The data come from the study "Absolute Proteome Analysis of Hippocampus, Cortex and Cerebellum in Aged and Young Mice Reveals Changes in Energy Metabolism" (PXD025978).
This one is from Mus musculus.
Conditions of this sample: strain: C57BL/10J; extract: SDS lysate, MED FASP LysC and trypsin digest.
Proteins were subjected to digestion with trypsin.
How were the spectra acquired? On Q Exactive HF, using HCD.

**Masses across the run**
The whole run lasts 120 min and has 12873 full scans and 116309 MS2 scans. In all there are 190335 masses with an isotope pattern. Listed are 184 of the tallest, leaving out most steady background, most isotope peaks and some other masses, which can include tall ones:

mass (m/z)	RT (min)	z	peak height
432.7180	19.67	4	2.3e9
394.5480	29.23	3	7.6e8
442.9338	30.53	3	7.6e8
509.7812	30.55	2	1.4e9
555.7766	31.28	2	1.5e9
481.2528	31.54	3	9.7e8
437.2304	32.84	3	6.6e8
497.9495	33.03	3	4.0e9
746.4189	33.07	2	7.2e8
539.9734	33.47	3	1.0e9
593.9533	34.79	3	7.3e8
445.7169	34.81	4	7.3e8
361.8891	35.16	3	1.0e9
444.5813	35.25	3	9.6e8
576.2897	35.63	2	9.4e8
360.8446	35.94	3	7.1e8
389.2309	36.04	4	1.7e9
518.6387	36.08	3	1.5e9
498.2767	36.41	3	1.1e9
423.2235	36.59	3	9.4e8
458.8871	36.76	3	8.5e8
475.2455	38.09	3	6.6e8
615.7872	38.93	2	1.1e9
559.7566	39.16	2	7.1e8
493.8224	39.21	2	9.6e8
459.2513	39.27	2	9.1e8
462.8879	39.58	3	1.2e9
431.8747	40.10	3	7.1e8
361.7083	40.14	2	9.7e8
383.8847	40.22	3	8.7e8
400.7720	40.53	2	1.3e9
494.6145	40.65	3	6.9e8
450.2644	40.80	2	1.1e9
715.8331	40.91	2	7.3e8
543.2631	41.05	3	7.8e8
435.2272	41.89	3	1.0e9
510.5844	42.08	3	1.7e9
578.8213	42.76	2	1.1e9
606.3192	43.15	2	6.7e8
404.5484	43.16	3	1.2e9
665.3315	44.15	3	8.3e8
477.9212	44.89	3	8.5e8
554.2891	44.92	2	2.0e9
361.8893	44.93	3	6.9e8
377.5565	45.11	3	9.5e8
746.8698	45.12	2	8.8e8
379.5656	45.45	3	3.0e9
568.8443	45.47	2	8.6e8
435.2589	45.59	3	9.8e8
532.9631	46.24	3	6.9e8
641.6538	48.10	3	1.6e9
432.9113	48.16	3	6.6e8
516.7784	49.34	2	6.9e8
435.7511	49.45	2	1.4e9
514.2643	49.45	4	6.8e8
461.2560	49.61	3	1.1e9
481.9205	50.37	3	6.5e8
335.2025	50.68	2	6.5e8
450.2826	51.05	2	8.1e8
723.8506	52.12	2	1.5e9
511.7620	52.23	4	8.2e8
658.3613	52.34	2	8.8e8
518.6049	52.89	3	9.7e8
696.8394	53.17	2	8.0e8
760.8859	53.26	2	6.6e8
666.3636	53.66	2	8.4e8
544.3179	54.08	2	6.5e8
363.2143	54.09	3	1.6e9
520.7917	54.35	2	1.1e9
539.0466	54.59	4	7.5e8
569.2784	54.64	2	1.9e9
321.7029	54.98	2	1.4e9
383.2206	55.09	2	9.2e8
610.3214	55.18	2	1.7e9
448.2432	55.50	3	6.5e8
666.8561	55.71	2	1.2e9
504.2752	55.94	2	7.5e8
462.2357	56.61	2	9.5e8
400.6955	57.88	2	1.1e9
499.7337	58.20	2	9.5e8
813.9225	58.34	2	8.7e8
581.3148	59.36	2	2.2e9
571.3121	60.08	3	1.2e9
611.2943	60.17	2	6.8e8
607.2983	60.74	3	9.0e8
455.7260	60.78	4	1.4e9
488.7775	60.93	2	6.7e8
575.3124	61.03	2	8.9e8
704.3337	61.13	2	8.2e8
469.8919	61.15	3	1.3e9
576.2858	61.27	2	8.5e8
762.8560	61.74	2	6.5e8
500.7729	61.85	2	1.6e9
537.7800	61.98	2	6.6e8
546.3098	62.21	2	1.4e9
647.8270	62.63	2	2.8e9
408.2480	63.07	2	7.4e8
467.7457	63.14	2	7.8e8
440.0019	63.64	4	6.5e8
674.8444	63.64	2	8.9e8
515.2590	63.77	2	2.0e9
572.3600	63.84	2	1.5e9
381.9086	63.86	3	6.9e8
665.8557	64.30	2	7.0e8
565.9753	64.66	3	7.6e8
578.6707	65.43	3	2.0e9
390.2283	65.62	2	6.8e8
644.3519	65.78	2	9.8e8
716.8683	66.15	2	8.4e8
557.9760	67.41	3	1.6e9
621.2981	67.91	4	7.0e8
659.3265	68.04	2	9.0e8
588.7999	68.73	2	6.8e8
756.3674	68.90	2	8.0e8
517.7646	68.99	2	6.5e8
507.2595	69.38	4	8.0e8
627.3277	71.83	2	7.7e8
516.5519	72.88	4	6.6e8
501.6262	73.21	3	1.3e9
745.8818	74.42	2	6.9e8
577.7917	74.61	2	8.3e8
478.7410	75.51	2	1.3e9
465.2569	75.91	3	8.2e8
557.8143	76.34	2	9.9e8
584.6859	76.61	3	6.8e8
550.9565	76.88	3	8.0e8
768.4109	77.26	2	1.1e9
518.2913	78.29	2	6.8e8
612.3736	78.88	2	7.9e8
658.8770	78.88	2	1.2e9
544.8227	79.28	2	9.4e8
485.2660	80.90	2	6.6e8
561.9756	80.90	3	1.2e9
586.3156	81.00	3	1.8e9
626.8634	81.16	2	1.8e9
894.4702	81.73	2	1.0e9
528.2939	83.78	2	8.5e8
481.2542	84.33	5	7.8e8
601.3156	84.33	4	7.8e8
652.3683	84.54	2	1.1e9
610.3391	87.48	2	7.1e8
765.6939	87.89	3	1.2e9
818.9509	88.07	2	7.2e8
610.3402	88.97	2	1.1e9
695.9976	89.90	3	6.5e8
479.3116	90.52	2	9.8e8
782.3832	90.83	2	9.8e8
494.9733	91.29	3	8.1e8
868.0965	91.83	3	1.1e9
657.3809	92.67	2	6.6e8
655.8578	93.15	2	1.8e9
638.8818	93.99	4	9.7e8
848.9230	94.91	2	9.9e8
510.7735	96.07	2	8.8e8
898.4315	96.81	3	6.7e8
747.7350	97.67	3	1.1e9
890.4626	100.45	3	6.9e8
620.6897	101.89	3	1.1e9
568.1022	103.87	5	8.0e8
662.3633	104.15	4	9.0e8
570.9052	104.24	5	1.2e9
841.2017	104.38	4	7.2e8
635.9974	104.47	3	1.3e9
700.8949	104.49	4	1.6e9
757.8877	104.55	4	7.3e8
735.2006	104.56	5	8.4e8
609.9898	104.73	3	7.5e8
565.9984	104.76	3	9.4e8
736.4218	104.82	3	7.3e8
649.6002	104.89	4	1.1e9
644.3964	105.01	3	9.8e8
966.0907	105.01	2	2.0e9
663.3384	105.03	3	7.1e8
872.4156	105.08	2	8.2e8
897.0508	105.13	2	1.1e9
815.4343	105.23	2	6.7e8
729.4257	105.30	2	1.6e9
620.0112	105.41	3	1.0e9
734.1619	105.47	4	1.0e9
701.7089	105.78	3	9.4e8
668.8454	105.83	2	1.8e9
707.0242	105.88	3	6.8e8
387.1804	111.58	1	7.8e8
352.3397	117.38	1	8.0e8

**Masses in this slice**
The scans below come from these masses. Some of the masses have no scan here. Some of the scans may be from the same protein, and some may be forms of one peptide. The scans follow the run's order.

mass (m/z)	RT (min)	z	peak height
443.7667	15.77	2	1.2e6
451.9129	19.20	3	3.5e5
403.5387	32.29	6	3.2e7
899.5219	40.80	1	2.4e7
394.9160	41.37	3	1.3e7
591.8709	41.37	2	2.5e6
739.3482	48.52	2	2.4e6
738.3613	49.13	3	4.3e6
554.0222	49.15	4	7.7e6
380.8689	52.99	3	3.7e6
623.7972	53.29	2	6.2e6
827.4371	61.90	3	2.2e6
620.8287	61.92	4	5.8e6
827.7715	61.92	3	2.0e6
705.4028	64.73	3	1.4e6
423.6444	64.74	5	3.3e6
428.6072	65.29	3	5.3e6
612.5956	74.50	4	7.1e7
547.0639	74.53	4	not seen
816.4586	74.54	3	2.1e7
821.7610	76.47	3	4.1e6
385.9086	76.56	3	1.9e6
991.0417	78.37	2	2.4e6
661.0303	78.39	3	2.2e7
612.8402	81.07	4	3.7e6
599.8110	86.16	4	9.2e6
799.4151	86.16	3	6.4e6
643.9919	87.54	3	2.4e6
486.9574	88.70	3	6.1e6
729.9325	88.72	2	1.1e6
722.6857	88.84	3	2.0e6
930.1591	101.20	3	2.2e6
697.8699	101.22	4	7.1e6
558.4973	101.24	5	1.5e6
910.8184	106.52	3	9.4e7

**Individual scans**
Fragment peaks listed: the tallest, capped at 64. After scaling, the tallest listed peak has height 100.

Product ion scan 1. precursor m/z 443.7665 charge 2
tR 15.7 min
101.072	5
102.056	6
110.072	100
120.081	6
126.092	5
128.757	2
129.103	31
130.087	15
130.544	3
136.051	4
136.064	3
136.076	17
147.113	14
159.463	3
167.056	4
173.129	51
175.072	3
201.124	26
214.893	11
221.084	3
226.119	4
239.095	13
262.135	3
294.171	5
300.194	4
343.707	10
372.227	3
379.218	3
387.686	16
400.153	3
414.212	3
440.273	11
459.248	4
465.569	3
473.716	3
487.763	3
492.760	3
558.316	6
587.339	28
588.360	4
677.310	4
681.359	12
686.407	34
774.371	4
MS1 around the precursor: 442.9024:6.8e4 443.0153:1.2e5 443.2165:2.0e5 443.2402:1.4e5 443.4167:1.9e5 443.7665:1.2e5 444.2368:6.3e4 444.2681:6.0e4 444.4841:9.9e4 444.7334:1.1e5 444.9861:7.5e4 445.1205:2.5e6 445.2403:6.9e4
Suggested sequence: SIVFHRK
ID confidence: 0.45
Other possibilities: none
From: GTP-binding nuclear protein Ran (Ran, P62827), if the peptide is right
Assigned peaks:
* 110.072 = immonium H
* 120.081 = immonium F
* 129.103 = y1-H2O
* 130.087 = y1-NH3
* 147.113 = y1
* 173.129 = a2
* 201.124 = b2
* 294.171 = y4++
* 300.194 = b3
* 343.707 = y5++
* 440.273 = y3
* 587.339 = y4
* 686.407 = y5

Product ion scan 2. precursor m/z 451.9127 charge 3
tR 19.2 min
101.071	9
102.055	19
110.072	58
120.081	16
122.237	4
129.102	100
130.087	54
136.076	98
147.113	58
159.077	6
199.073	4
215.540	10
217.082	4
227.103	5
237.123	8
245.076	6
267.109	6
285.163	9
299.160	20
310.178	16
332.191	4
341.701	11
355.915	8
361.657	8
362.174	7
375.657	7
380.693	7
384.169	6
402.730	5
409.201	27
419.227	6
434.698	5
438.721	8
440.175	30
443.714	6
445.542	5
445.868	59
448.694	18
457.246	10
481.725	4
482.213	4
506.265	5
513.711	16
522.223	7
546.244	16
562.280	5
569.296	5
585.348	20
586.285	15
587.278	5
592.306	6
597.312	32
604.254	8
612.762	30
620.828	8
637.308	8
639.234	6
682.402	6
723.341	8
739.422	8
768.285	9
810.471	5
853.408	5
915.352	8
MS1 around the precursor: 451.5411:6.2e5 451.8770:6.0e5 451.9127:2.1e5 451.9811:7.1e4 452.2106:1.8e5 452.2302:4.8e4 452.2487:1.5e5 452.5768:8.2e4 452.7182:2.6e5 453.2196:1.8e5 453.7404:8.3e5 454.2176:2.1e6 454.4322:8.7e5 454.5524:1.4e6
Suggested sequence: LGSASQAGPPGGARK
ID confidence: 0.90
Other possibilities: none
From: Forkhead box protein J2 (Foxj2, Q9ES18)
Assigned peaks:
* 101.071 = immonium Q
* 129.102 = y1-H2O
* 130.087 = y1-NH3
* 147.113 = y1
* 341.701 = y7++
* 585.348 = y6
* 592.306 = y13++
* 620.828 = y14++
* 682.402 = y7
* 739.422 = y8
* 810.471 = y9

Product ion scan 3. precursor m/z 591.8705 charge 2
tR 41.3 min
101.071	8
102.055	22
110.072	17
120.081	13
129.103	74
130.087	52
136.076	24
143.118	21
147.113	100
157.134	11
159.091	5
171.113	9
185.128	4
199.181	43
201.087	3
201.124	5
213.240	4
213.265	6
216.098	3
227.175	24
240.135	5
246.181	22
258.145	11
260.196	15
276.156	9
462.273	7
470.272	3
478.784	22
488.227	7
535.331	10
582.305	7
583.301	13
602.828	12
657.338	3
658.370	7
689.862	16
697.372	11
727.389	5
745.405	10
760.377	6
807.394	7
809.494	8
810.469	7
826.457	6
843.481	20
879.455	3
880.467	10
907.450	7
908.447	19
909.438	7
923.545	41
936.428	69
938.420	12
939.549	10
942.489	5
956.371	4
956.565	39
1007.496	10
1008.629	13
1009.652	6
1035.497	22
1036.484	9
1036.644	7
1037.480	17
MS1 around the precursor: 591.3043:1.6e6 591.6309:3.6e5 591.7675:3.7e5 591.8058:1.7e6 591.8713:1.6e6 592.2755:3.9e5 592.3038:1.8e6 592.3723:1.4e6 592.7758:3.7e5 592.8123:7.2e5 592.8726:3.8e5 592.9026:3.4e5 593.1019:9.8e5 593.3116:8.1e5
Suggested sequence: LIIGRQGANIK
ID confidence: 0.90
Other possibilities: none
From: Tudor and KH domain-containing protein (Tdrkh, Q80VL1)
Assigned peaks:
* 101.071 = immonium Q
* 129.103 = y1-H2O
* 130.087 = y1-NH3
* 143.118 = int IG-CO
* 147.113 = y1
* 171.113 = int IG
* 199.181 = a2
* 227.175 = b2
* 260.196 = y2
* 462.273 = b9++
* 470.272 = y9-NH3++
* 478.784 = y9++
* 535.331 = y10++
* 809.494 = b8
* 826.457 = y8-NH3
* 843.481 = y8
* 923.545 = b9
* 939.549 = y9-NH3
* 956.565 = y9
* 1008.629 = a10
* 1036.644 = b10

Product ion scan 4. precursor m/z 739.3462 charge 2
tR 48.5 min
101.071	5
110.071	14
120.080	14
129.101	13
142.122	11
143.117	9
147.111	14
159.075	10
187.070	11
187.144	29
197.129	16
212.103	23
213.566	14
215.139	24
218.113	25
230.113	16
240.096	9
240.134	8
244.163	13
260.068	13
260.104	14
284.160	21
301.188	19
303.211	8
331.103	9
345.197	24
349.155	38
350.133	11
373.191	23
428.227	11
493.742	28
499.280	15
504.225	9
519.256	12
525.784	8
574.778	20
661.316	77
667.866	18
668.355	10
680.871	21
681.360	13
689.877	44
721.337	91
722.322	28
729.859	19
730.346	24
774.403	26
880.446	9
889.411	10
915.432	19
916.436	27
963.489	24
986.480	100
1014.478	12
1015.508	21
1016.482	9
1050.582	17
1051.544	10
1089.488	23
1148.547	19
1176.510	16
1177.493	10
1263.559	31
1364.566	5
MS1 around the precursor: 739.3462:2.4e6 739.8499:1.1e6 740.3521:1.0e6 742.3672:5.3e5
Suggested sequence: LTSSCPDLPSQSDK
ID confidence: 0.99
Other possibilities: none
From: Syntaxin-17 (Stx17, Q9D0I4)
Assigned peaks:
* 101.071 = immonium Q
* 129.101 = y1-H2O
* 147.111 = y1
* 187.144 = a2
* 197.129 = b2-H2O
* 215.139 = b2
* 284.160 = b3-H2O
* 493.742 = y9++
* 661.316 = y6
* 730.346 = parent-H2O++
* 774.403 = y7
* 889.411 = y8
* 986.480 = y9
* 1089.488 = y10
* 1176.510 = y11
* 1263.559 = y12

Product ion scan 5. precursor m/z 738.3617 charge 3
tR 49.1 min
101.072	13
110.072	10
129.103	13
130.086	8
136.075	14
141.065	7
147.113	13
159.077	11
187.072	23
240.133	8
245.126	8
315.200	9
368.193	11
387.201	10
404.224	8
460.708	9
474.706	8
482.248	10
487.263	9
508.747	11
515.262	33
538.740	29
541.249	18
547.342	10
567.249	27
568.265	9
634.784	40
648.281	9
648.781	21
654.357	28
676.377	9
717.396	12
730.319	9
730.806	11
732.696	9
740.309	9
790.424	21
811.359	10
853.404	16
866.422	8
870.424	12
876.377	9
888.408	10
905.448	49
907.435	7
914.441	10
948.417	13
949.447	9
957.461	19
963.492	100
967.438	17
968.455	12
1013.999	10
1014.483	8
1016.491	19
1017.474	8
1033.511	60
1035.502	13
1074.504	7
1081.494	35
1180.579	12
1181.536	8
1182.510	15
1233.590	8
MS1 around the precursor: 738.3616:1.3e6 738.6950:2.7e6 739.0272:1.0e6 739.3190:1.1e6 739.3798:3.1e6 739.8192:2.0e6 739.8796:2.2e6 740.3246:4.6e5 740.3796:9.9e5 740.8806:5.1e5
Suggested sequence: GEISSHELNNVQDNEMLRK
ID confidence: 0.99
Other possibilities: none
From: Sodium/hydrogen exchanger 6 (Slc9a6, A1L3P4)
Assigned peaks:
* 101.072 = immonium Q
* 110.072 = immonium H
* 129.103 = y1-H2O
* 130.086 = y1-NH3
* 147.113 = y1
* 159.077 = a2
* 187.072 = b2
* 387.201 = y6-NH3++
* 508.747 = y8-NH3++
* 541.249 = b10++
* 547.342 = y4
* 676.377 = y5
* 732.696 = parent-NH3+++
* 740.309 = b7
* 790.424 = y6
* 853.404 = b8
* 870.424 = y14++
* 888.408 = y7-NH3
* 905.448 = y7
* 949.447 = b9-H2O
* 957.461 = y16++
* 967.438 = b9
* 1013.999 = y17++
* 1016.491 = y8-NH3
* 1033.511 = y8
* 1081.494 = b10
* 1180.579 = b11

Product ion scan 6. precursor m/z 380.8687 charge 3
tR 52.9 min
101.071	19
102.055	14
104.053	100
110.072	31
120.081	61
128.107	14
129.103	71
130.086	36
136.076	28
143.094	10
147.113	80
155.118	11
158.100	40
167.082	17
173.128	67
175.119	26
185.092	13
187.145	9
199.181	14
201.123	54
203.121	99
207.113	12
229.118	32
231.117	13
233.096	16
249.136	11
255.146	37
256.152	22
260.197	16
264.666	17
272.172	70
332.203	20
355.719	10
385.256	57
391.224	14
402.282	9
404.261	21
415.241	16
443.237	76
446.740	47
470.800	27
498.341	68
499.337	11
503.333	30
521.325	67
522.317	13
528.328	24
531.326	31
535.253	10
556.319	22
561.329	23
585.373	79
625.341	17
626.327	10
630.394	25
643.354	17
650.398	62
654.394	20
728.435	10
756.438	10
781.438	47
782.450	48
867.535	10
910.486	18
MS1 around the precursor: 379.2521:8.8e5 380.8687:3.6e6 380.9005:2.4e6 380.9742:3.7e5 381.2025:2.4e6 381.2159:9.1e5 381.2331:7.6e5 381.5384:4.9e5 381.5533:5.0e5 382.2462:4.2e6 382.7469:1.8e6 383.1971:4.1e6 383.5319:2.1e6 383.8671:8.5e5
Suggested sequence: MVEMFVRTK
ID confidence: 0.99
Other possibilities: none
From: BRISC and BRCA1-A complex member 1 (Babam1, Q3UI43)
Assigned peaks:
* 102.055 = immonium E
* 104.053 = immonium M
* 120.081 = immonium F
* 129.103 = y1-H2O
* 130.086 = y1-NH3
* 147.113 = y1
* 203.121 = a2
* 231.117 = b2
* 391.224 = y6++
* 404.261 = y3
* 446.740 = y7-H2O++
* 503.333 = y4
* 650.398 = y5
* 781.438 = y6
* 910.486 = y7
Looks chimeric with: GRTQLSLLPR (3+), giving y1 175.119, y2 272.172, y3 385.256, b4 443.237, y4 498.341, b5 556.319, y5 585.373, b6 643.354, b7 756.438

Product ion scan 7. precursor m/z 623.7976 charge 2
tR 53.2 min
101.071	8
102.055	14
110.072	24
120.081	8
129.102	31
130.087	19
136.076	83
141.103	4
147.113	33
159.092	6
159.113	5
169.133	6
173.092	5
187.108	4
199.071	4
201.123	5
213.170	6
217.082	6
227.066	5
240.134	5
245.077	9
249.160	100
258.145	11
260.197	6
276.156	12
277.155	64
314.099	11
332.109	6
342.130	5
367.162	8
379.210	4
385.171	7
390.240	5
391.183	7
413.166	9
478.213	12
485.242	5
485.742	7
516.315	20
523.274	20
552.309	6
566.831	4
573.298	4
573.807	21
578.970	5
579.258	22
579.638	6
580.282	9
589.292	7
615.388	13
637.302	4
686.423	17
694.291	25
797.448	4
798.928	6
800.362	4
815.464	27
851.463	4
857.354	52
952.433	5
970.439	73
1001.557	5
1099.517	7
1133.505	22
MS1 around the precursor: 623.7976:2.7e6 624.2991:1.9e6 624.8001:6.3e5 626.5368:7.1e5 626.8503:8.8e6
Suggested sequence: IYLYDTSDEK
ID confidence: 0.99
Other possibilities: none
From: Tudor and KH domain-containing protein (Tdrkh, Q80VL1)
Assigned peaks:
* 102.055 = immonium E
* 129.102 = y1-H2O
* 130.087 = y1-NH3
* 136.076 = immonium Y
* 147.113 = y1
* 199.071 = int DT-H2O
* 217.082 = int DT
* 227.066 = int DE-H2O
* 245.077 = int DE
* 249.160 = a2
* 258.145 = y2-H2O
* 276.156 = y2
* 277.155 = b2
* 314.099 = int SDE-H2O
* 332.109 = int SDE
* 390.240 = b3
* 391.183 = y3
* 478.213 = y4
* 579.258 = y5
* 694.291 = y6
* 857.354 = y7
* 952.433 = y8-H2O
* 970.439 = y8
* 1133.505 = y9

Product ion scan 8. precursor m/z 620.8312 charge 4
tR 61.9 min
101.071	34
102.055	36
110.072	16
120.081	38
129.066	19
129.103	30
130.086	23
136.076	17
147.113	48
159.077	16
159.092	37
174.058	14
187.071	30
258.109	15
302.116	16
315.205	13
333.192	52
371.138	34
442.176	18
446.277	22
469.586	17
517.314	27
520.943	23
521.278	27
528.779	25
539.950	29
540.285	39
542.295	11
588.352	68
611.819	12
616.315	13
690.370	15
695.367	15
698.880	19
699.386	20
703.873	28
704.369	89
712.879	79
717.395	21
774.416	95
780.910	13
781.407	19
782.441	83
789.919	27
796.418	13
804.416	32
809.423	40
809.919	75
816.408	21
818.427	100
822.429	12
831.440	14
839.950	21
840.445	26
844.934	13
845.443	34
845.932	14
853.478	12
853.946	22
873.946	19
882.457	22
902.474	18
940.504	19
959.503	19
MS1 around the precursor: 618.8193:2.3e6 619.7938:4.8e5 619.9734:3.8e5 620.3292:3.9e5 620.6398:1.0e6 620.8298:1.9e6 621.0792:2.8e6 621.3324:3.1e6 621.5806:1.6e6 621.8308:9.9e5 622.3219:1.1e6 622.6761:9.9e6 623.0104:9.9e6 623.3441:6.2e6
Suggested sequence: QPISVRREEVTEPGGAGEAALWK
ID confidence: 0.99
Other possibilities: none
From: Tudor and KH domain-containing protein (Tdrkh, Q80VL1)
Assigned peaks:
* 101.071 = a1
* 102.055 = immonium E
* 129.066 = int GA
* 129.103 = y1-H2O
* 130.086 = y1-NH3
* 147.113 = y1
* 159.077 = int GE-CO
* 159.092 = immonium W
* 187.071 = int GE
* 258.109 = int AGE
* 333.192 = y2
* 446.277 = y3
* 517.314 = y4
* 528.779 = y11++
* 588.352 = y5
* 699.386 = y6-H2O
* 703.873 = b12-H2O++
* 704.369 = b12-NH3++
* 712.879 = b12++
* 717.395 = y6
* 774.416 = y7
* 780.910 = b14-H2O++
* 781.407 = b14-NH3++
* 789.919 = b14++
* 809.423 = b15-H2O++
* 809.919 = b15-NH3++
* 818.427 = b15++
* 844.934 = b16-H2O++
* 853.946 = b16++
* 873.946 = b17-NH3++
* 882.457 = b17++
* 902.474 = y9
* 959.503 = y10

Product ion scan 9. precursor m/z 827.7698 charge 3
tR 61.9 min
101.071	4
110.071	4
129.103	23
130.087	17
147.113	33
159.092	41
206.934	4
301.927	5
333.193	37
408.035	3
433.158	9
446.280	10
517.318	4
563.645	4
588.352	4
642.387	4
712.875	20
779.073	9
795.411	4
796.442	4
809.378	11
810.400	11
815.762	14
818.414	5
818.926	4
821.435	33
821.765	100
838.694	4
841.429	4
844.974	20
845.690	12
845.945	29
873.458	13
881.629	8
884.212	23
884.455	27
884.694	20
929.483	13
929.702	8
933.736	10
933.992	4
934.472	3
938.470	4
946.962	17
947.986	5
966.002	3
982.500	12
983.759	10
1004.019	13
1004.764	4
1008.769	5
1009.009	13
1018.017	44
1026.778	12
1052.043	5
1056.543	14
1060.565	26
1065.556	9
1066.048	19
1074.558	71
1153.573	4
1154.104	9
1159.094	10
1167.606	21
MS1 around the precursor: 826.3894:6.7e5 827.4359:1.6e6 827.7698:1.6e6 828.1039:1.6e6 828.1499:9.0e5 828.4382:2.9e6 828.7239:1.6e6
Suggested sequence: QPISVRREEVTEPGGAGEAALWK picked at isotope +1
ID confidence: 0.90
Other possibilities: none
From: Tudor and KH domain-containing protein (Tdrkh, Q80VL1)
Assigned peaks:
* 101.071 = a1
* 129.103 = y1-H2O
* 130.087 = y1-NH3
* 147.113 = y1
* 159.092 = immonium W
* 333.193 = y2
* 446.280 = y3
* 517.318 = y4
* 588.352 = y5
* 712.875 = b12++
* 818.414 = b15++
* 821.435 = parent-H2O+++
* 821.765 = parent-NH3+++
* 873.458 = b17-H2O++
* 884.455 = y9-H2O
* 938.470 = b18-NH3++
* 946.962 = b18++
* 982.500 = b19++
* 1009.009 = b20-H2O++
* 1018.017 = b20++
* 1056.543 = y11
* 1065.556 = b21-H2O++
* 1066.048 = b21-NH3++
* 1074.558 = b21++
* 1159.094 = b22-NH3++
* 1167.606 = b22++

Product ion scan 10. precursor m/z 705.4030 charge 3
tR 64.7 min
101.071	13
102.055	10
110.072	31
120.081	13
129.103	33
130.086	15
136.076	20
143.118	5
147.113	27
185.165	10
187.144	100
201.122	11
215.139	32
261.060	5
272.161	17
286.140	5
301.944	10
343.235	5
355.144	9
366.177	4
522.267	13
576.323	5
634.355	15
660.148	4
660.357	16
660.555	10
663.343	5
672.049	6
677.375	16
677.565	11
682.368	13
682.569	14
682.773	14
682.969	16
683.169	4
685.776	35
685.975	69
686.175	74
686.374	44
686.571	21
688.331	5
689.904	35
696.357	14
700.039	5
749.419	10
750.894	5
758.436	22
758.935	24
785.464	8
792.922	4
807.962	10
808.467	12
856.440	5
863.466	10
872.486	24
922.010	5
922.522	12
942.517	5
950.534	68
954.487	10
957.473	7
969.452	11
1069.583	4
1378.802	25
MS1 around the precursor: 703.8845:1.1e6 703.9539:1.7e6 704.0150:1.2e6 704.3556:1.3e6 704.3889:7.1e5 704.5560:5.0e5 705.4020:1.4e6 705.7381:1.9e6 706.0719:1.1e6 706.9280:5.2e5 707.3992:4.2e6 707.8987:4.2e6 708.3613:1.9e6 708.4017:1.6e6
Suggested sequence: TLGVEVHPLVFHTNRGPIK
ID confidence: 0.99
Other possibilities: none
From: GTP-binding nuclear protein Ran (Ran, P62827)
Assigned peaks:
* 102.055 = immonium E
* 110.072 = immonium H
* 120.081 = immonium F
* 129.103 = y1-H2O
* 130.086 = y1-NH3
* 147.113 = y1
* 187.144 = a2
* 215.139 = b2
* 272.161 = b3
* 286.140 = int GVE
* 366.177 = int EVH
* 576.323 = y10-NH3++
* 689.904 = y12++
* 749.419 = y13-H2O++
* 758.436 = y13++
* 758.935 = y13++ iso1
* 785.464 = y7
* 807.962 = y14++
* 808.467 = y14++ iso1
* 872.486 = y15++
* 922.010 = y16++
* 922.522 = y8
* 950.534 = y17++
* 1069.583 = y9
* 1378.802 = y12

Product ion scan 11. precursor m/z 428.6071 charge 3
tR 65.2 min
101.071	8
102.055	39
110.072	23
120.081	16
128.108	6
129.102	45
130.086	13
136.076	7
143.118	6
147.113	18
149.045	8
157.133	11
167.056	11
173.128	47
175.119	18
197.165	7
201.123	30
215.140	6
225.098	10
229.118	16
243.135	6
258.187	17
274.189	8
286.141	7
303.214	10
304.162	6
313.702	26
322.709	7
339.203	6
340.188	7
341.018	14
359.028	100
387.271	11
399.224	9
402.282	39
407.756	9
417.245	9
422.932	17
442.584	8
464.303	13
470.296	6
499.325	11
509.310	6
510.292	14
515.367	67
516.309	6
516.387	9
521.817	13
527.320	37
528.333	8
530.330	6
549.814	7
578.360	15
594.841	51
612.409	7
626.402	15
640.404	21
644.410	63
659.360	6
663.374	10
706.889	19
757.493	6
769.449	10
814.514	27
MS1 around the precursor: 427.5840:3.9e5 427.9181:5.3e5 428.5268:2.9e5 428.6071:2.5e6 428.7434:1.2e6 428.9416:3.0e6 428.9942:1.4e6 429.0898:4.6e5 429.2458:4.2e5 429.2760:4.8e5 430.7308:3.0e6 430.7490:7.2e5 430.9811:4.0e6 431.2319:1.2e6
Suggested sequence: KLDIGLELVRK
ID confidence: 0.99
Other possibilities: none
From: Tudor and KH domain-containing protein (Tdrkh, Q80VL1)
Assigned peaks:
* 102.055 = immonium E
* 129.102 = y1-H2O
* 130.086 = y1-NH3
* 147.113 = y1
* 201.123 = int LD-CO
* 215.140 = int LE-CO
* 229.118 = int LD
* 243.135 = int LE
* 258.187 = y4++
* 286.141 = int DIG
* 303.214 = y2
* 313.702 = y5-H2O++
* 322.709 = y5++
* 339.203 = b3-H2O
* 340.188 = b3-NH3
* 399.224 = int LDIG
* 402.282 = y3
* 422.932 = parent-NH3+++
* 464.303 = y8++
* 470.296 = b4
* 499.325 = a5
* 509.310 = b5-H2O
* 510.292 = b5-NH3
* 515.367 = y4
* 521.817 = y9++
* 527.320 = b5
* 578.360 = y10++
* 612.409 = a6
* 626.402 = y5-H2O
* 640.404 = b6
* 644.410 = y5
* 757.493 = y6
* 769.449 = b7
* 814.514 = y7

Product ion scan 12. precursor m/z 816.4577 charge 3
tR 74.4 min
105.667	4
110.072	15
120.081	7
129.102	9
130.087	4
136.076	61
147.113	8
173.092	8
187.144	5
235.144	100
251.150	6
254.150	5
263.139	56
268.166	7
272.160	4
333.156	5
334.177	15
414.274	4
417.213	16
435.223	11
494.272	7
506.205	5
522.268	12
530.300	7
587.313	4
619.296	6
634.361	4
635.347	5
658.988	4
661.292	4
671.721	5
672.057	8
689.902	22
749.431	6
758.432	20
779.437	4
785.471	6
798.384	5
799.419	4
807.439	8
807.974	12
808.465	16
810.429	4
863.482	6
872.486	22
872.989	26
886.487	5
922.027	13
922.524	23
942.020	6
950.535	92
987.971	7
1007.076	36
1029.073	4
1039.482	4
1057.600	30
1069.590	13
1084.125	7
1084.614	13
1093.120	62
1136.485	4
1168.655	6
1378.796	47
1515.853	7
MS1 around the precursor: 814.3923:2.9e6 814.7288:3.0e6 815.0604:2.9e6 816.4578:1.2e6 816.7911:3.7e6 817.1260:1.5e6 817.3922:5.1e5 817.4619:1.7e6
Relative to scan 10, the neutral mass is about 333.16 Da heavier. The peaks in common include scan 10's y7, y8, y9, y13++, y14++, y15++, y16++ and y17++.
Suggested sequence: YVATLGVEVHPLVFHTNRGPIK
ID confidence: 0.99
Other possibilities: none
From: GTP-binding nuclear protein Ran (Ran, P62827)
Assigned peaks:
* 110.072 = immonium H
* 120.081 = immonium F
* 129.102 = y1-H2O
* 130.087 = y1-NH3
* 136.076 = immonium Y
* 147.113 = y1
* 173.092 = int AT
* 235.144 = a2
* 254.150 = int VAT-H2O
* 263.139 = b2
* 268.166 = int GPI
* 272.160 = int VAT
* 334.177 = b3
* 414.274 = y4
* 417.213 = b4-H2O
* 435.223 = b4
* 530.300 = b5-H2O
* 587.313 = b6-H2O
* 689.902 = b13++
* 749.431 = y13-H2O++
* 758.432 = y13++
* 785.471 = y7
* 807.974 = y14++
* 863.482 = y15-H2O++
* 872.486 = y15++
* 872.989 = y15++ iso1
* 922.027 = y16++
* 922.524 = y8
* 942.020 = y17-NH3++
* 950.535 = y17++
* 1007.076 = y18++
* 1057.600 = y19++
* 1069.590 = y9
* 1084.125 = y20-H2O++
* 1084.614 = y20-NH3++
* 1093.120 = y20++
* 1168.655 = y10
* 1378.796 = b13
* 1515.853 = y13

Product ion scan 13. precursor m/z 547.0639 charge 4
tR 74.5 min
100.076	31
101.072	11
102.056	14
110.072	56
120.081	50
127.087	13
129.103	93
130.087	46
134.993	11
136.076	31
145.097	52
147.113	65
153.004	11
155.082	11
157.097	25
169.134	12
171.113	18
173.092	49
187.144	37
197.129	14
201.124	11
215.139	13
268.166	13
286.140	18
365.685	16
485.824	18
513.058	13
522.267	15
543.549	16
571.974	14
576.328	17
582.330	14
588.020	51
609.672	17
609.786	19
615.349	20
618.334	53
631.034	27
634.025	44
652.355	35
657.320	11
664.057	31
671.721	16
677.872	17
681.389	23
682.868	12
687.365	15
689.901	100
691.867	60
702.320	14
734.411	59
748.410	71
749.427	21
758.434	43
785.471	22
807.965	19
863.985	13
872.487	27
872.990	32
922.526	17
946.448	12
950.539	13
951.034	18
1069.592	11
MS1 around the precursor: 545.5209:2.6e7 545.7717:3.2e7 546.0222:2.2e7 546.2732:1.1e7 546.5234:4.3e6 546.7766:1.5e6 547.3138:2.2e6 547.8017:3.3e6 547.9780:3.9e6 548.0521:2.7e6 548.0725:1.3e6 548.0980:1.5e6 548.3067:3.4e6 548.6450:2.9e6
Against scan 10, the neutral mass is about 71.04 Da heavier. The peaks in common include that scan's y7, y8, y9, y12++, y13++, y14++, y15++ and y17++.
Suggested sequence: ATLGVEVHPLVFHTNRGPIK
ID confidence: 0.99
Other possibilities: none
From: GTP-binding nuclear protein Ran (Ran, P62827)
Assigned peaks:
* 102.056 = immonium E
* 110.072 = immonium H
* 120.081 = immonium F
* 129.103 = y1-H2O
* 130.087 = y1-NH3
* 145.097 = a2
* 147.113 = y1
* 155.082 = b2-H2O
* 157.097 = int GV
* 171.113 = int LG
* 173.092 = b2
* 187.144 = int TL-CO
* 197.129 = int TL-H2O
* 215.139 = int TL
* 268.166 = b3-H2O
* 286.140 = int GVE
* 576.328 = y10-NH3++
* 634.025 = y17+++
* 671.721 = y18+++
* 681.389 = y12-NH3++
* 689.901 = y12++
* 749.427 = y13-H2O++
* 758.434 = y13++
* 785.471 = y7
* 807.965 = y14++
* 863.985 = y15-NH3++
* 872.487 = y15++
* 872.990 = y15++ iso1
* 922.526 = y8
* 950.539 = y17++
* 951.034 = y17++ iso1
* 1069.592 = y9

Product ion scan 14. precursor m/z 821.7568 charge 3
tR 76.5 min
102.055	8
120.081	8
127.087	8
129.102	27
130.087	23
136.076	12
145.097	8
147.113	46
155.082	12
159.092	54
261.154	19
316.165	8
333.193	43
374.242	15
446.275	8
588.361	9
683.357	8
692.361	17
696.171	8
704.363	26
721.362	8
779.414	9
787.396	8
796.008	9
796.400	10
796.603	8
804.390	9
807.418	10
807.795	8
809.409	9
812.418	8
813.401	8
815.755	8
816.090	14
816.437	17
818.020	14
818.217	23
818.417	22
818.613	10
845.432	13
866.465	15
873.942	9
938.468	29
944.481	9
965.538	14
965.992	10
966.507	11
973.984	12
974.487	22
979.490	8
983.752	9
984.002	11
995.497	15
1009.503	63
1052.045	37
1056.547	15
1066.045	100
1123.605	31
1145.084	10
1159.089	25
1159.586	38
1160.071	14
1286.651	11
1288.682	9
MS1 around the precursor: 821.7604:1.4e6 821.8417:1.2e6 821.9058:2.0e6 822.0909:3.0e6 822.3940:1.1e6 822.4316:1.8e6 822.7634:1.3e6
Compared with scan 8, the neutral mass is about 17.05 Da lighter. Recurring here: that scan's y1, y2 and y3. Shifted by that mass, divided by the ion's charge: scan 8's b12++ to 704.363, b16++ to 845.432, b17++ to 873.942.
Suggested sequence: [Gln->pyro-Glu]-QPISVRREEVTEPGGAGEAALWK
ID confidence: 0.90
Other possibilities: none
From: Tudor and KH domain-containing protein (Tdrkh, Q80VL1)
Assigned peaks:
* 102.055 = immonium E
* 127.087 = int PG-CO
* 129.102 = y1-H2O
* 130.087 = y1-NH3
* 147.113 = y1
* 155.082 = int PG
* 159.092 = immonium W
* 316.165 = y2-NH3
* 333.193 = y2
* 446.275 = y3
* 704.363 = b12++
* 813.401 = y16-H2O++
* 815.755 = parent-H2O+++
* 816.090 = parent-NH3+++
* 845.432 = b16++
* 873.942 = b17++
* 938.468 = b18++
* 973.984 = b19++
* 974.487 = b19++ iso1
* 1009.503 = b20++
* 1056.547 = y11
* 1066.045 = b21++
* 1159.089 = b22++
* 1159.586 = b22++ iso1
* 1286.651 = y13

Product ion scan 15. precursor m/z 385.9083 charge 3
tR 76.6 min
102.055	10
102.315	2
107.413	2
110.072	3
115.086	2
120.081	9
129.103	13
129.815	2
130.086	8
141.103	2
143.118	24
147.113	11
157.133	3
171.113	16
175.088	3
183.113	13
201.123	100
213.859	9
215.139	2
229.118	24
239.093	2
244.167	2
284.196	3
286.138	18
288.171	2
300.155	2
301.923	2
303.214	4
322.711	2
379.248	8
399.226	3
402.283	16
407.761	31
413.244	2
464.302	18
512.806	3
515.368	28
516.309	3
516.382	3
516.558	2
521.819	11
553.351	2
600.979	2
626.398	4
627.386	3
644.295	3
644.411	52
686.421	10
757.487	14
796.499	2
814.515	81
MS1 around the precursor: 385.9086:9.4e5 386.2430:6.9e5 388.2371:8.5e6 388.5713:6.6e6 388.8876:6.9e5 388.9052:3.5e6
Compared with scan 11, this peptide measures about 128.10 Da lighter. Recurring here: that scan's y3, y4, y5, y5++, y6, y7, y8++ and y9++. Moved by the same mass: scan 11's b5 to 399.226 (b4 here).
Suggested sequence: LDIGLELVRK
ID confidence: 0.99
Other possibilities: none
From: Tudor and KH domain-containing protein (Tdrkh, Q80VL1)
Assigned peaks:
* 102.055 = immonium E
* 129.103 = y1-H2O
* 130.086 = y1-NH3
* 143.118 = int IG-CO
* 147.113 = y1
* 171.113 = int IG
* 201.123 = a2
* 229.118 = b2
* 284.196 = int IGL
* 286.138 = int DIG
* 300.155 = int GLE
* 303.214 = y2
* 322.711 = y5++
* 379.248 = y6++
* 399.226 = b4
* 402.283 = y3
* 407.761 = y7++
* 464.302 = y8++
* 512.806 = y9-H2O++
* 515.368 = y4
* 521.819 = y9++
* 626.398 = y5-H2O
* 627.386 = y5-NH3
* 644.411 = y5
* 757.487 = y6
* 796.499 = y7-H2O
* 814.515 = y7

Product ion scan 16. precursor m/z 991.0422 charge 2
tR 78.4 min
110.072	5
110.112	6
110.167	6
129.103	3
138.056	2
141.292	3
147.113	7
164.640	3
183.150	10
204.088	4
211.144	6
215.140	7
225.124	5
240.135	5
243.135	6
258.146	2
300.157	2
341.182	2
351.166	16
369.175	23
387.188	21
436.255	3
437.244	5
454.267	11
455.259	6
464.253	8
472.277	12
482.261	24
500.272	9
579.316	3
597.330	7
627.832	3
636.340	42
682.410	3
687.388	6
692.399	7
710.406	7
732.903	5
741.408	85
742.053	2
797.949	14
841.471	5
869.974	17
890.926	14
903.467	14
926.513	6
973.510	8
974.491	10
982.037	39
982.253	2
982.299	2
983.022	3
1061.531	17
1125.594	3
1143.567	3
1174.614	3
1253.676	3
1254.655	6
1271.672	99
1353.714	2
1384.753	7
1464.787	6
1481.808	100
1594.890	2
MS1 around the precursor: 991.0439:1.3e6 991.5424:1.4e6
Suggested sequence: ELGSLPLPLSASEQRQQK
ID confidence: 0.99
Other possibilities: none
From: Syntaxin-12 (Stx12, Q9ER00)
Assigned peaks:
* 129.103 = y1-H2O
* 147.113 = y1
* 183.150 = int LP-CO
* 211.144 = int LP
* 215.140 = a2
* 225.124 = b2-H2O
* 243.135 = b2
* 258.146 = y2-NH3
* 300.157 = b3
* 369.175 = b4-H2O
* 387.188 = b4
* 472.277 = a5
* 482.261 = b5-H2O
* 500.272 = b5
* 579.316 = b6-H2O
* 597.330 = b6
* 627.832 = y11-NH3++
* 636.340 = y11++
* 682.410 = a7
* 687.388 = y5
* 692.399 = b7-H2O
* 710.406 = b7
* 732.903 = y13-NH3++
* 741.408 = y13++
* 797.949 = y14++
* 841.471 = y15++
* 869.974 = y16++
* 903.467 = y7
* 926.513 = y17++
* 974.491 = y8
* 982.037 = parent-H2O++
* 1061.531 = y9
* 1174.614 = y10
* 1253.676 = y11-H2O
* 1254.655 = y11-NH3
* 1271.672 = y11
* 1384.753 = y12
* 1464.787 = y13-NH3
* 1481.808 = y13
* 1594.890 = y14

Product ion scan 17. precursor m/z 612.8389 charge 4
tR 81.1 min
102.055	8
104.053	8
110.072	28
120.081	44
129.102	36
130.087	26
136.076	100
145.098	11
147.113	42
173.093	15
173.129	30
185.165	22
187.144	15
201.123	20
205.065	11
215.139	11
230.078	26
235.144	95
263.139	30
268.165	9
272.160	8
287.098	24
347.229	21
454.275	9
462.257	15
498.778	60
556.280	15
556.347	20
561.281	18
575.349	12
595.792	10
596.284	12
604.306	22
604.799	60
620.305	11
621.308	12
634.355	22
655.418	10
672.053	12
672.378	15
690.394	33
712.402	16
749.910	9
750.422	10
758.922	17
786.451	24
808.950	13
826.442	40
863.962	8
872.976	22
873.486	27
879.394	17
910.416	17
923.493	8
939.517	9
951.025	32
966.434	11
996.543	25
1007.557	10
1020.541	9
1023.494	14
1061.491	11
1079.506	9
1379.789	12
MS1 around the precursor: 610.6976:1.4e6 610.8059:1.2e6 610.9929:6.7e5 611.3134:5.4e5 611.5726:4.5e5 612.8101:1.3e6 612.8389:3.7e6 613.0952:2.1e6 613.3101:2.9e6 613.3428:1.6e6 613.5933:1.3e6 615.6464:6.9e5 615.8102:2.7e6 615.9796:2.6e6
Against scan 12, the neutral mass is about 0.98 Da heavier. Recurring here: that scan's b2 and y1. Moved by the same mass, divided by the ion's charge: scan 12's y7 to 786.451, y8 to 923.493, y13++ to 758.922, y15++ to 872.976, y17++ to 951.025.
Suggested sequence: YVATLGVEVHPLVFHTN[Deamidated]RGPIK
ID confidence: 0.75
Other possibilities: none
From: GTP-binding nuclear protein Ran (Ran, P62827), if the peptide is right
Assigned peaks:
* 102.055 = immonium E
* 110.072 = immonium H
* 120.081 = immonium F
* 129.102 = y1-H2O
* 130.087 = y1-NH3
* 136.076 = immonium Y
* 145.098 = int AT-CO
* 147.113 = y1
* 173.093 = int AT
* 187.144 = int TL-CO
* 215.139 = int TL
* 235.144 = a2
* 263.139 = b2
* 268.165 = int GPI
* 272.160 = int VAT
* 462.257 = y8++
* 634.355 = y17+++
* 672.053 = y18+++
* 690.394 = y12++
* 749.910 = y13-H2O++
* 750.422 = y13-NH3++
* 758.922 = y13++
* 786.451 = y7
* 863.962 = y15-H2O++
* 872.976 = y15++
* 873.486 = b16-H2O++
* 923.493 = y8
* 951.025 = y17++
* 1007.557 = y18++
* 1379.789 = y12

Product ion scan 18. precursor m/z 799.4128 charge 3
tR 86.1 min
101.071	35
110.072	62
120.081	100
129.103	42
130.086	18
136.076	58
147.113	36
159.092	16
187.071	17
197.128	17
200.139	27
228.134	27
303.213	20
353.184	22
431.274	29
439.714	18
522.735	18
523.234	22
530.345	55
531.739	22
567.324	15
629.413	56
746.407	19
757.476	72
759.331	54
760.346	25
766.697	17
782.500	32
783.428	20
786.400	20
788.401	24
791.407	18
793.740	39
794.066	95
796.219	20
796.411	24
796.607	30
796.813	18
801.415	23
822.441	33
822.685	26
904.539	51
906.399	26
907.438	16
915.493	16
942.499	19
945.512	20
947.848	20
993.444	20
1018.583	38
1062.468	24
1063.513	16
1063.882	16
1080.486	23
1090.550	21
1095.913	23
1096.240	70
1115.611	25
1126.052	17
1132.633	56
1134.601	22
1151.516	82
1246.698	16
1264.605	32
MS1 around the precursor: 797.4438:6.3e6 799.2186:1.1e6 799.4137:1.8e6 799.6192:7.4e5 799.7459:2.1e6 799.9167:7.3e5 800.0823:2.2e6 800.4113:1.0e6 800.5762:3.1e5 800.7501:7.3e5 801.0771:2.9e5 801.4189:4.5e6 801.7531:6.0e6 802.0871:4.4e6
Suggested sequence: ERLMNDFSSALNNFQVVQRK
ID confidence: 0.99
Other possibilities: none
From: Syntaxin-12 (Stx12, Q9ER00)
Assigned peaks:
* 101.071 = immonium Q
* 120.081 = immonium F
* 129.103 = y1-H2O
* 130.086 = y1-NH3
* 147.113 = y1
* 200.139 = int LN-CO
* 228.134 = int LN
* 303.213 = y2
* 431.274 = y3
* 530.345 = y4
* 531.739 = b9-H2O++
* 629.413 = y5
* 757.476 = y6
* 759.331 = b6
* 793.740 = parent-NH3+++
* 904.539 = y7
* 906.399 = b7
* 993.444 = b8
* 1018.583 = y8
* 1062.468 = b9-H2O
* 1080.486 = b9
* 1115.611 = y9-NH3
* 1132.633 = y9
* 1151.516 = b10
* 1264.605 = b11

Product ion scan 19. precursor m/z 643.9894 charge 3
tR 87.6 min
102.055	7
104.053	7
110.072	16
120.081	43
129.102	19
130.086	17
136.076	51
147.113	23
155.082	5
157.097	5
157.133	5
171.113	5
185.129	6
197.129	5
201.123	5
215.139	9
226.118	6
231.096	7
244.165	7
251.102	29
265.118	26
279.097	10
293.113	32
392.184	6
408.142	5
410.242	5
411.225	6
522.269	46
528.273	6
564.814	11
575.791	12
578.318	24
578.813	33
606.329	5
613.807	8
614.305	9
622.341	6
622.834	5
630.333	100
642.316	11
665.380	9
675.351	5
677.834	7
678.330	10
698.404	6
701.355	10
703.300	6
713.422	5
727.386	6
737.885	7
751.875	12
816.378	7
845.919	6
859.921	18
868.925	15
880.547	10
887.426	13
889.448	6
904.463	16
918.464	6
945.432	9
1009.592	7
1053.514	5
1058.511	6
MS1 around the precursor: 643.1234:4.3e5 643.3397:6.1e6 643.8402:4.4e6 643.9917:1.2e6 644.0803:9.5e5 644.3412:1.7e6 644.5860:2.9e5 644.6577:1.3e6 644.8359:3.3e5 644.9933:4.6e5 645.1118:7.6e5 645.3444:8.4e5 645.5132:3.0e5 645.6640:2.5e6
Suggested sequence: YEVALAGPALELHNCMAK
ID confidence: 0.99
Other possibilities: none
From: BRISC and BRCA1-A complex member 1 (Babam1, Q3UI43)
Assigned peaks:
* 102.055 = immonium E
* 104.053 = immonium M
* 110.072 = immonium H
* 129.102 = y1-H2O
* 130.086 = y1-NH3
* 136.076 = immonium Y
* 147.113 = y1
* 201.123 = y2-NH3
* 226.118 = int AGP
* 265.118 = a2
* 293.113 = b2
* 392.184 = b3
* 411.225 = int PALE
* 613.807 = y11++
* 614.305 = y11++ iso1
* 642.316 = y12++
* 677.834 = y13++
* 678.330 = y13++ iso1
* 703.300 = y6
* 816.378 = y7
* 945.432 = y8
* 1058.511 = y9

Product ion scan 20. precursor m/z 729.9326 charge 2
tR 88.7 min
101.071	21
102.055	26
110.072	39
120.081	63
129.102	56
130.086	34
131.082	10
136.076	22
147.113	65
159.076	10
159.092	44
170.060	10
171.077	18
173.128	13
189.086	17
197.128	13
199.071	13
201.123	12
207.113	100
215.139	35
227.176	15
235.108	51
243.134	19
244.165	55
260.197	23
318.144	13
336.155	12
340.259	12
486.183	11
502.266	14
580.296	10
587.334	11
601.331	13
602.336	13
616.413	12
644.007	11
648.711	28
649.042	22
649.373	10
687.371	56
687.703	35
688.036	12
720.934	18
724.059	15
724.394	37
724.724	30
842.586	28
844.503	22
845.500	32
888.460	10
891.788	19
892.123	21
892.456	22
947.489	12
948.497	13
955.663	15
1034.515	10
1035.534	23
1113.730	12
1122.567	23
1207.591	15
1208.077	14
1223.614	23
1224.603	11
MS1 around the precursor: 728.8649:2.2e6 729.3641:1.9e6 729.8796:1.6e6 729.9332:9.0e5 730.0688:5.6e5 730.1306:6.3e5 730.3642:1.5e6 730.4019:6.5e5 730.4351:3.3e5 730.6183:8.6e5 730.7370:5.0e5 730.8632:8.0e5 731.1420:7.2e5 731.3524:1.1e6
Suggested sequence: ESEGTLLLSRLIK
ID confidence: 0.99
Other possibilities: none
From: Tudor and KH domain-containing protein (Tdrkh, Q80VL1)
Assigned peaks:
* 102.055 = a1
* 129.102 = y1-H2O
* 130.086 = y1-NH3
* 147.113 = y1
* 189.086 = a2
* 199.071 = b2-H2O
* 260.197 = y2
* 486.183 = b5-H2O
* 616.413 = y5
* 720.934 = parent-H2O++
* 842.586 = y7
* 955.663 = y8
* 1113.730 = y10

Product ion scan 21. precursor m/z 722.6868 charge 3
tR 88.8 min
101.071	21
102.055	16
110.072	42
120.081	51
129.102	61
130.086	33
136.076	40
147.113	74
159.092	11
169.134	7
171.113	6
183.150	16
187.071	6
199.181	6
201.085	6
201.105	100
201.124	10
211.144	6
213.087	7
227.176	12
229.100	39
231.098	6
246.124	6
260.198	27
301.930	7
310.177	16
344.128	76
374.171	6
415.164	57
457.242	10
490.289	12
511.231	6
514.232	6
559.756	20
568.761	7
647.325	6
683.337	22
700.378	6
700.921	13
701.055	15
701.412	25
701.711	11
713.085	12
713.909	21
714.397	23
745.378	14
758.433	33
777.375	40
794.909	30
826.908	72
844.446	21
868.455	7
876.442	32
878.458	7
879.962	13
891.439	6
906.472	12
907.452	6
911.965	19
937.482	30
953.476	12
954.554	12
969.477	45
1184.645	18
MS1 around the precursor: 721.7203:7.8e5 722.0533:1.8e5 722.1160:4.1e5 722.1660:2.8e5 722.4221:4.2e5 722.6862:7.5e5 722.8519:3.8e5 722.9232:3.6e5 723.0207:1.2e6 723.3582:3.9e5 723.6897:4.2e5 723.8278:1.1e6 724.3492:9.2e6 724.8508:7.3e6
Suggested sequence: unidentified

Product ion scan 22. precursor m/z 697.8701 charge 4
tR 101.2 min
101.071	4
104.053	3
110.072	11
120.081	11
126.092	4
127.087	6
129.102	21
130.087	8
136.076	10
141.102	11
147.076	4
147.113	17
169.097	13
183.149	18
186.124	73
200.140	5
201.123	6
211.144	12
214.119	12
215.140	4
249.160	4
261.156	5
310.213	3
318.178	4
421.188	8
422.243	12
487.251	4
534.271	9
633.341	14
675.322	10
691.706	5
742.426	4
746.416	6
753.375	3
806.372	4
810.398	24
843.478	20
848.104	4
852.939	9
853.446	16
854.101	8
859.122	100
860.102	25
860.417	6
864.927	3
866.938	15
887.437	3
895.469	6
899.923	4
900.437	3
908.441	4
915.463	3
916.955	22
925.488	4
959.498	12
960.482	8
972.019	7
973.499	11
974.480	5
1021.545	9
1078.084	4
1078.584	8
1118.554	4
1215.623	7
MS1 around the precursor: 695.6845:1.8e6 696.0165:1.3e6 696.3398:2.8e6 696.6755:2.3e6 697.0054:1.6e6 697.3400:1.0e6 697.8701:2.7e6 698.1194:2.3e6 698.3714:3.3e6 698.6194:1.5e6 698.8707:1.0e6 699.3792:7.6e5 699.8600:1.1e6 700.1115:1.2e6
Suggested sequence: NVPNWHRDLVRVCENIPIVLCGNK
ID confidence: 0.90
Other possibilities: none
From: GTP-binding nuclear protein Ran (Ran, P62827)
Assigned peaks:
* 110.072 = immonium H
* 129.102 = y1-H2O
* 130.087 = y1-NH3
* 147.113 = y1
* 183.149 = int IP-CO
* 186.124 = a2
* 211.144 = int IP
* 214.119 = b2
* 261.156 = y2
* 310.213 = int PIV
* 318.178 = y3
* 421.188 = y4
* 422.243 = y8++
* 534.271 = y5
* 633.341 = y6
* 806.372 = int PNWHRD
* 843.478 = y8
* 859.122 = y22+++
* 887.437 = b7-NH3
* 908.441 = b15-NH3++
* 916.955 = b15++
* 973.499 = b16++

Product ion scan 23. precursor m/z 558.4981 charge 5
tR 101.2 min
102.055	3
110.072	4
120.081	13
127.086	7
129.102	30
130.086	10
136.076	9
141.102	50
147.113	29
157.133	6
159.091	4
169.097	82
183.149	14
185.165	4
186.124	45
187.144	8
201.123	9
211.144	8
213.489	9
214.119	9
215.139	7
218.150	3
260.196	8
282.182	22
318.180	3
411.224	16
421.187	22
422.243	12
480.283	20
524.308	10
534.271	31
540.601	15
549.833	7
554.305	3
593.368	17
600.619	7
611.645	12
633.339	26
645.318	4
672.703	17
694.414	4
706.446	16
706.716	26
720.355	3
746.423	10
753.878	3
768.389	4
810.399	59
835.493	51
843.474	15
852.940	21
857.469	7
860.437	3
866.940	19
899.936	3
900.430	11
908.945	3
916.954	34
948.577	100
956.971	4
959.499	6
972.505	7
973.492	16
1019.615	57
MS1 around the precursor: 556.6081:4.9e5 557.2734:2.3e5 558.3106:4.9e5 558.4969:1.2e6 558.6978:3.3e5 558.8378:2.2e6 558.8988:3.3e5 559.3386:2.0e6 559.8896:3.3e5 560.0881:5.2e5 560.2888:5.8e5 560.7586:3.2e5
Same neutral mass as scan 22, in a different charge state and at about the same time. The peaks in common include that scan's b16++, y1, y3, y4, y5, y6, y8 and y8++.
Suggested sequence: NVPNWHRDLVRVCENIPIVLCGNK
ID confidence: 0.90
Other possibilities: none
From: GTP-binding nuclear protein Ran (Ran, P62827)
Assigned peaks:
* 102.055 = immonium E
* 110.072 = immonium H
* 129.102 = y1-H2O
* 130.086 = y1-NH3
* 147.113 = y1
* 159.091 = immonium W
* 186.124 = a2
* 214.119 = b2
* 318.180 = y3
* 421.187 = y4
* 422.243 = y8++
* 534.271 = y5
* 611.645 = b15+++
* 633.339 = y6
* 746.423 = y7
* 843.474 = y8
* 916.954 = b15++
* 973.492 = b16++

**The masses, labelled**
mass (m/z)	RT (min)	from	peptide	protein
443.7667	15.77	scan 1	SIVFHRK (only a guess)	Ran, if the peptide is right
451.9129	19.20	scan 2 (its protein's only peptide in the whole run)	LGSASQAGPPGGARK	Foxj2 (rests on one peptide)
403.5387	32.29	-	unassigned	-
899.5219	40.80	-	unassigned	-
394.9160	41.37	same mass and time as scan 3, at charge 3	LIIGRQGANIK	Tdrkh
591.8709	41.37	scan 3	LIIGRQGANIK	Tdrkh
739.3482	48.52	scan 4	LTSSCPDLPSQSDK	Stx17
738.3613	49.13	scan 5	GEISSHELNNVQDNEMLRK	Slc9a6
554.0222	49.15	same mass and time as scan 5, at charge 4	GEISSHELNNVQDNEMLRK	Slc9a6
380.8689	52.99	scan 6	MVEMFVRTK	Babam1
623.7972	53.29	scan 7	IYLYDTSDEK	Tdrkh
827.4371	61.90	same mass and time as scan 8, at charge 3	QPISVRREEVTEPGGAGEAALWK	Tdrkh
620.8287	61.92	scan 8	QPISVRREEVTEPGGAGEAALWK	Tdrkh
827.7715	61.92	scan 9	QPISVRREEVTEPGGAGEAALWK picked at isotope +1	Tdrkh
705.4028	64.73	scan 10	TLGVEVHPLVFHTNRGPIK	Ran
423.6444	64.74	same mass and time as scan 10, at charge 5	TLGVEVHPLVFHTNRGPIK	Ran
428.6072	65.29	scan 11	KLDIGLELVRK	Tdrkh
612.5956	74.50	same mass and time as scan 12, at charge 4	YVATLGVEVHPLVFHTNRGPIK	Ran
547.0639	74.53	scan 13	ATLGVEVHPLVFHTNRGPIK	Ran
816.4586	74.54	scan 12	YVATLGVEVHPLVFHTNRGPIK	Ran
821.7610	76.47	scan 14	[Gln->pyro-Glu]-QPISVRREEVTEPGGAGEAALWK	Tdrkh
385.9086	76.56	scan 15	LDIGLELVRK	Tdrkh
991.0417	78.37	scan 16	ELGSLPLPLSASEQRQQK	Stx12
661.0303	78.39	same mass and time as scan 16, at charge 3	ELGSLPLPLSASEQRQQK	Stx12
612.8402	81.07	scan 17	YVATLGVEVHPLVFHTN[Deamidated]RGPIK (uncertain)	Ran, if the peptide is right
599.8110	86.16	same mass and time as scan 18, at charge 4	ERLMNDFSSALNNFQVVQRK	Stx12
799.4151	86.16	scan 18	ERLMNDFSSALNNFQVVQRK	Stx12
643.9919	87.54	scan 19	YEVALAGPALELHNCMAK	Babam1
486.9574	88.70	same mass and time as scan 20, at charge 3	ESEGTLLLSRLIK	Tdrkh
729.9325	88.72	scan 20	ESEGTLLLSRLIK	Tdrkh
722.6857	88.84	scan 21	unassigned	-
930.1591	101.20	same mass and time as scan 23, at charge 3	NVPNWHRDLVRVCENIPIVLCGNK	Ran
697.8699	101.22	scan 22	NVPNWHRDLVRVCENIPIVLCGNK	Ran
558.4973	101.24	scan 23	NVPNWHRDLVRVCENIPIVLCGNK	Ran
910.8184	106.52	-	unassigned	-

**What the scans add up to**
- Scans 3, 7, 8, 9, 11, 14, 15 and 20: 6 peptides of Tudor and KH domain-containing protein (Tdrkh, Q80VL1). These scans cover residues 66-76, 163-175, 216-238 and 469-489 of its 560 residues.
- Scans 6 and 19: 2 peptides of BRISC and BRCA1-A complex member 1 (Babam1, Q3UI43). These scans cover residues 131-139 and 284-301 of its 333 residues.
- Scans 10, 12, 13, 22 and 23: 4 peptides of GTP-binding nuclear protein Ran (Ran, P62827). These scans cover residues 39-60 and 100-123 of its 216 residues. Scans 1 and 17 may belong here too.
- Scans 16 and 18: 2 peptides of Syntaxin-12 (Stx12, Q9ER00). These scans cover residues 83-100 and 104-123 of its 274 residues.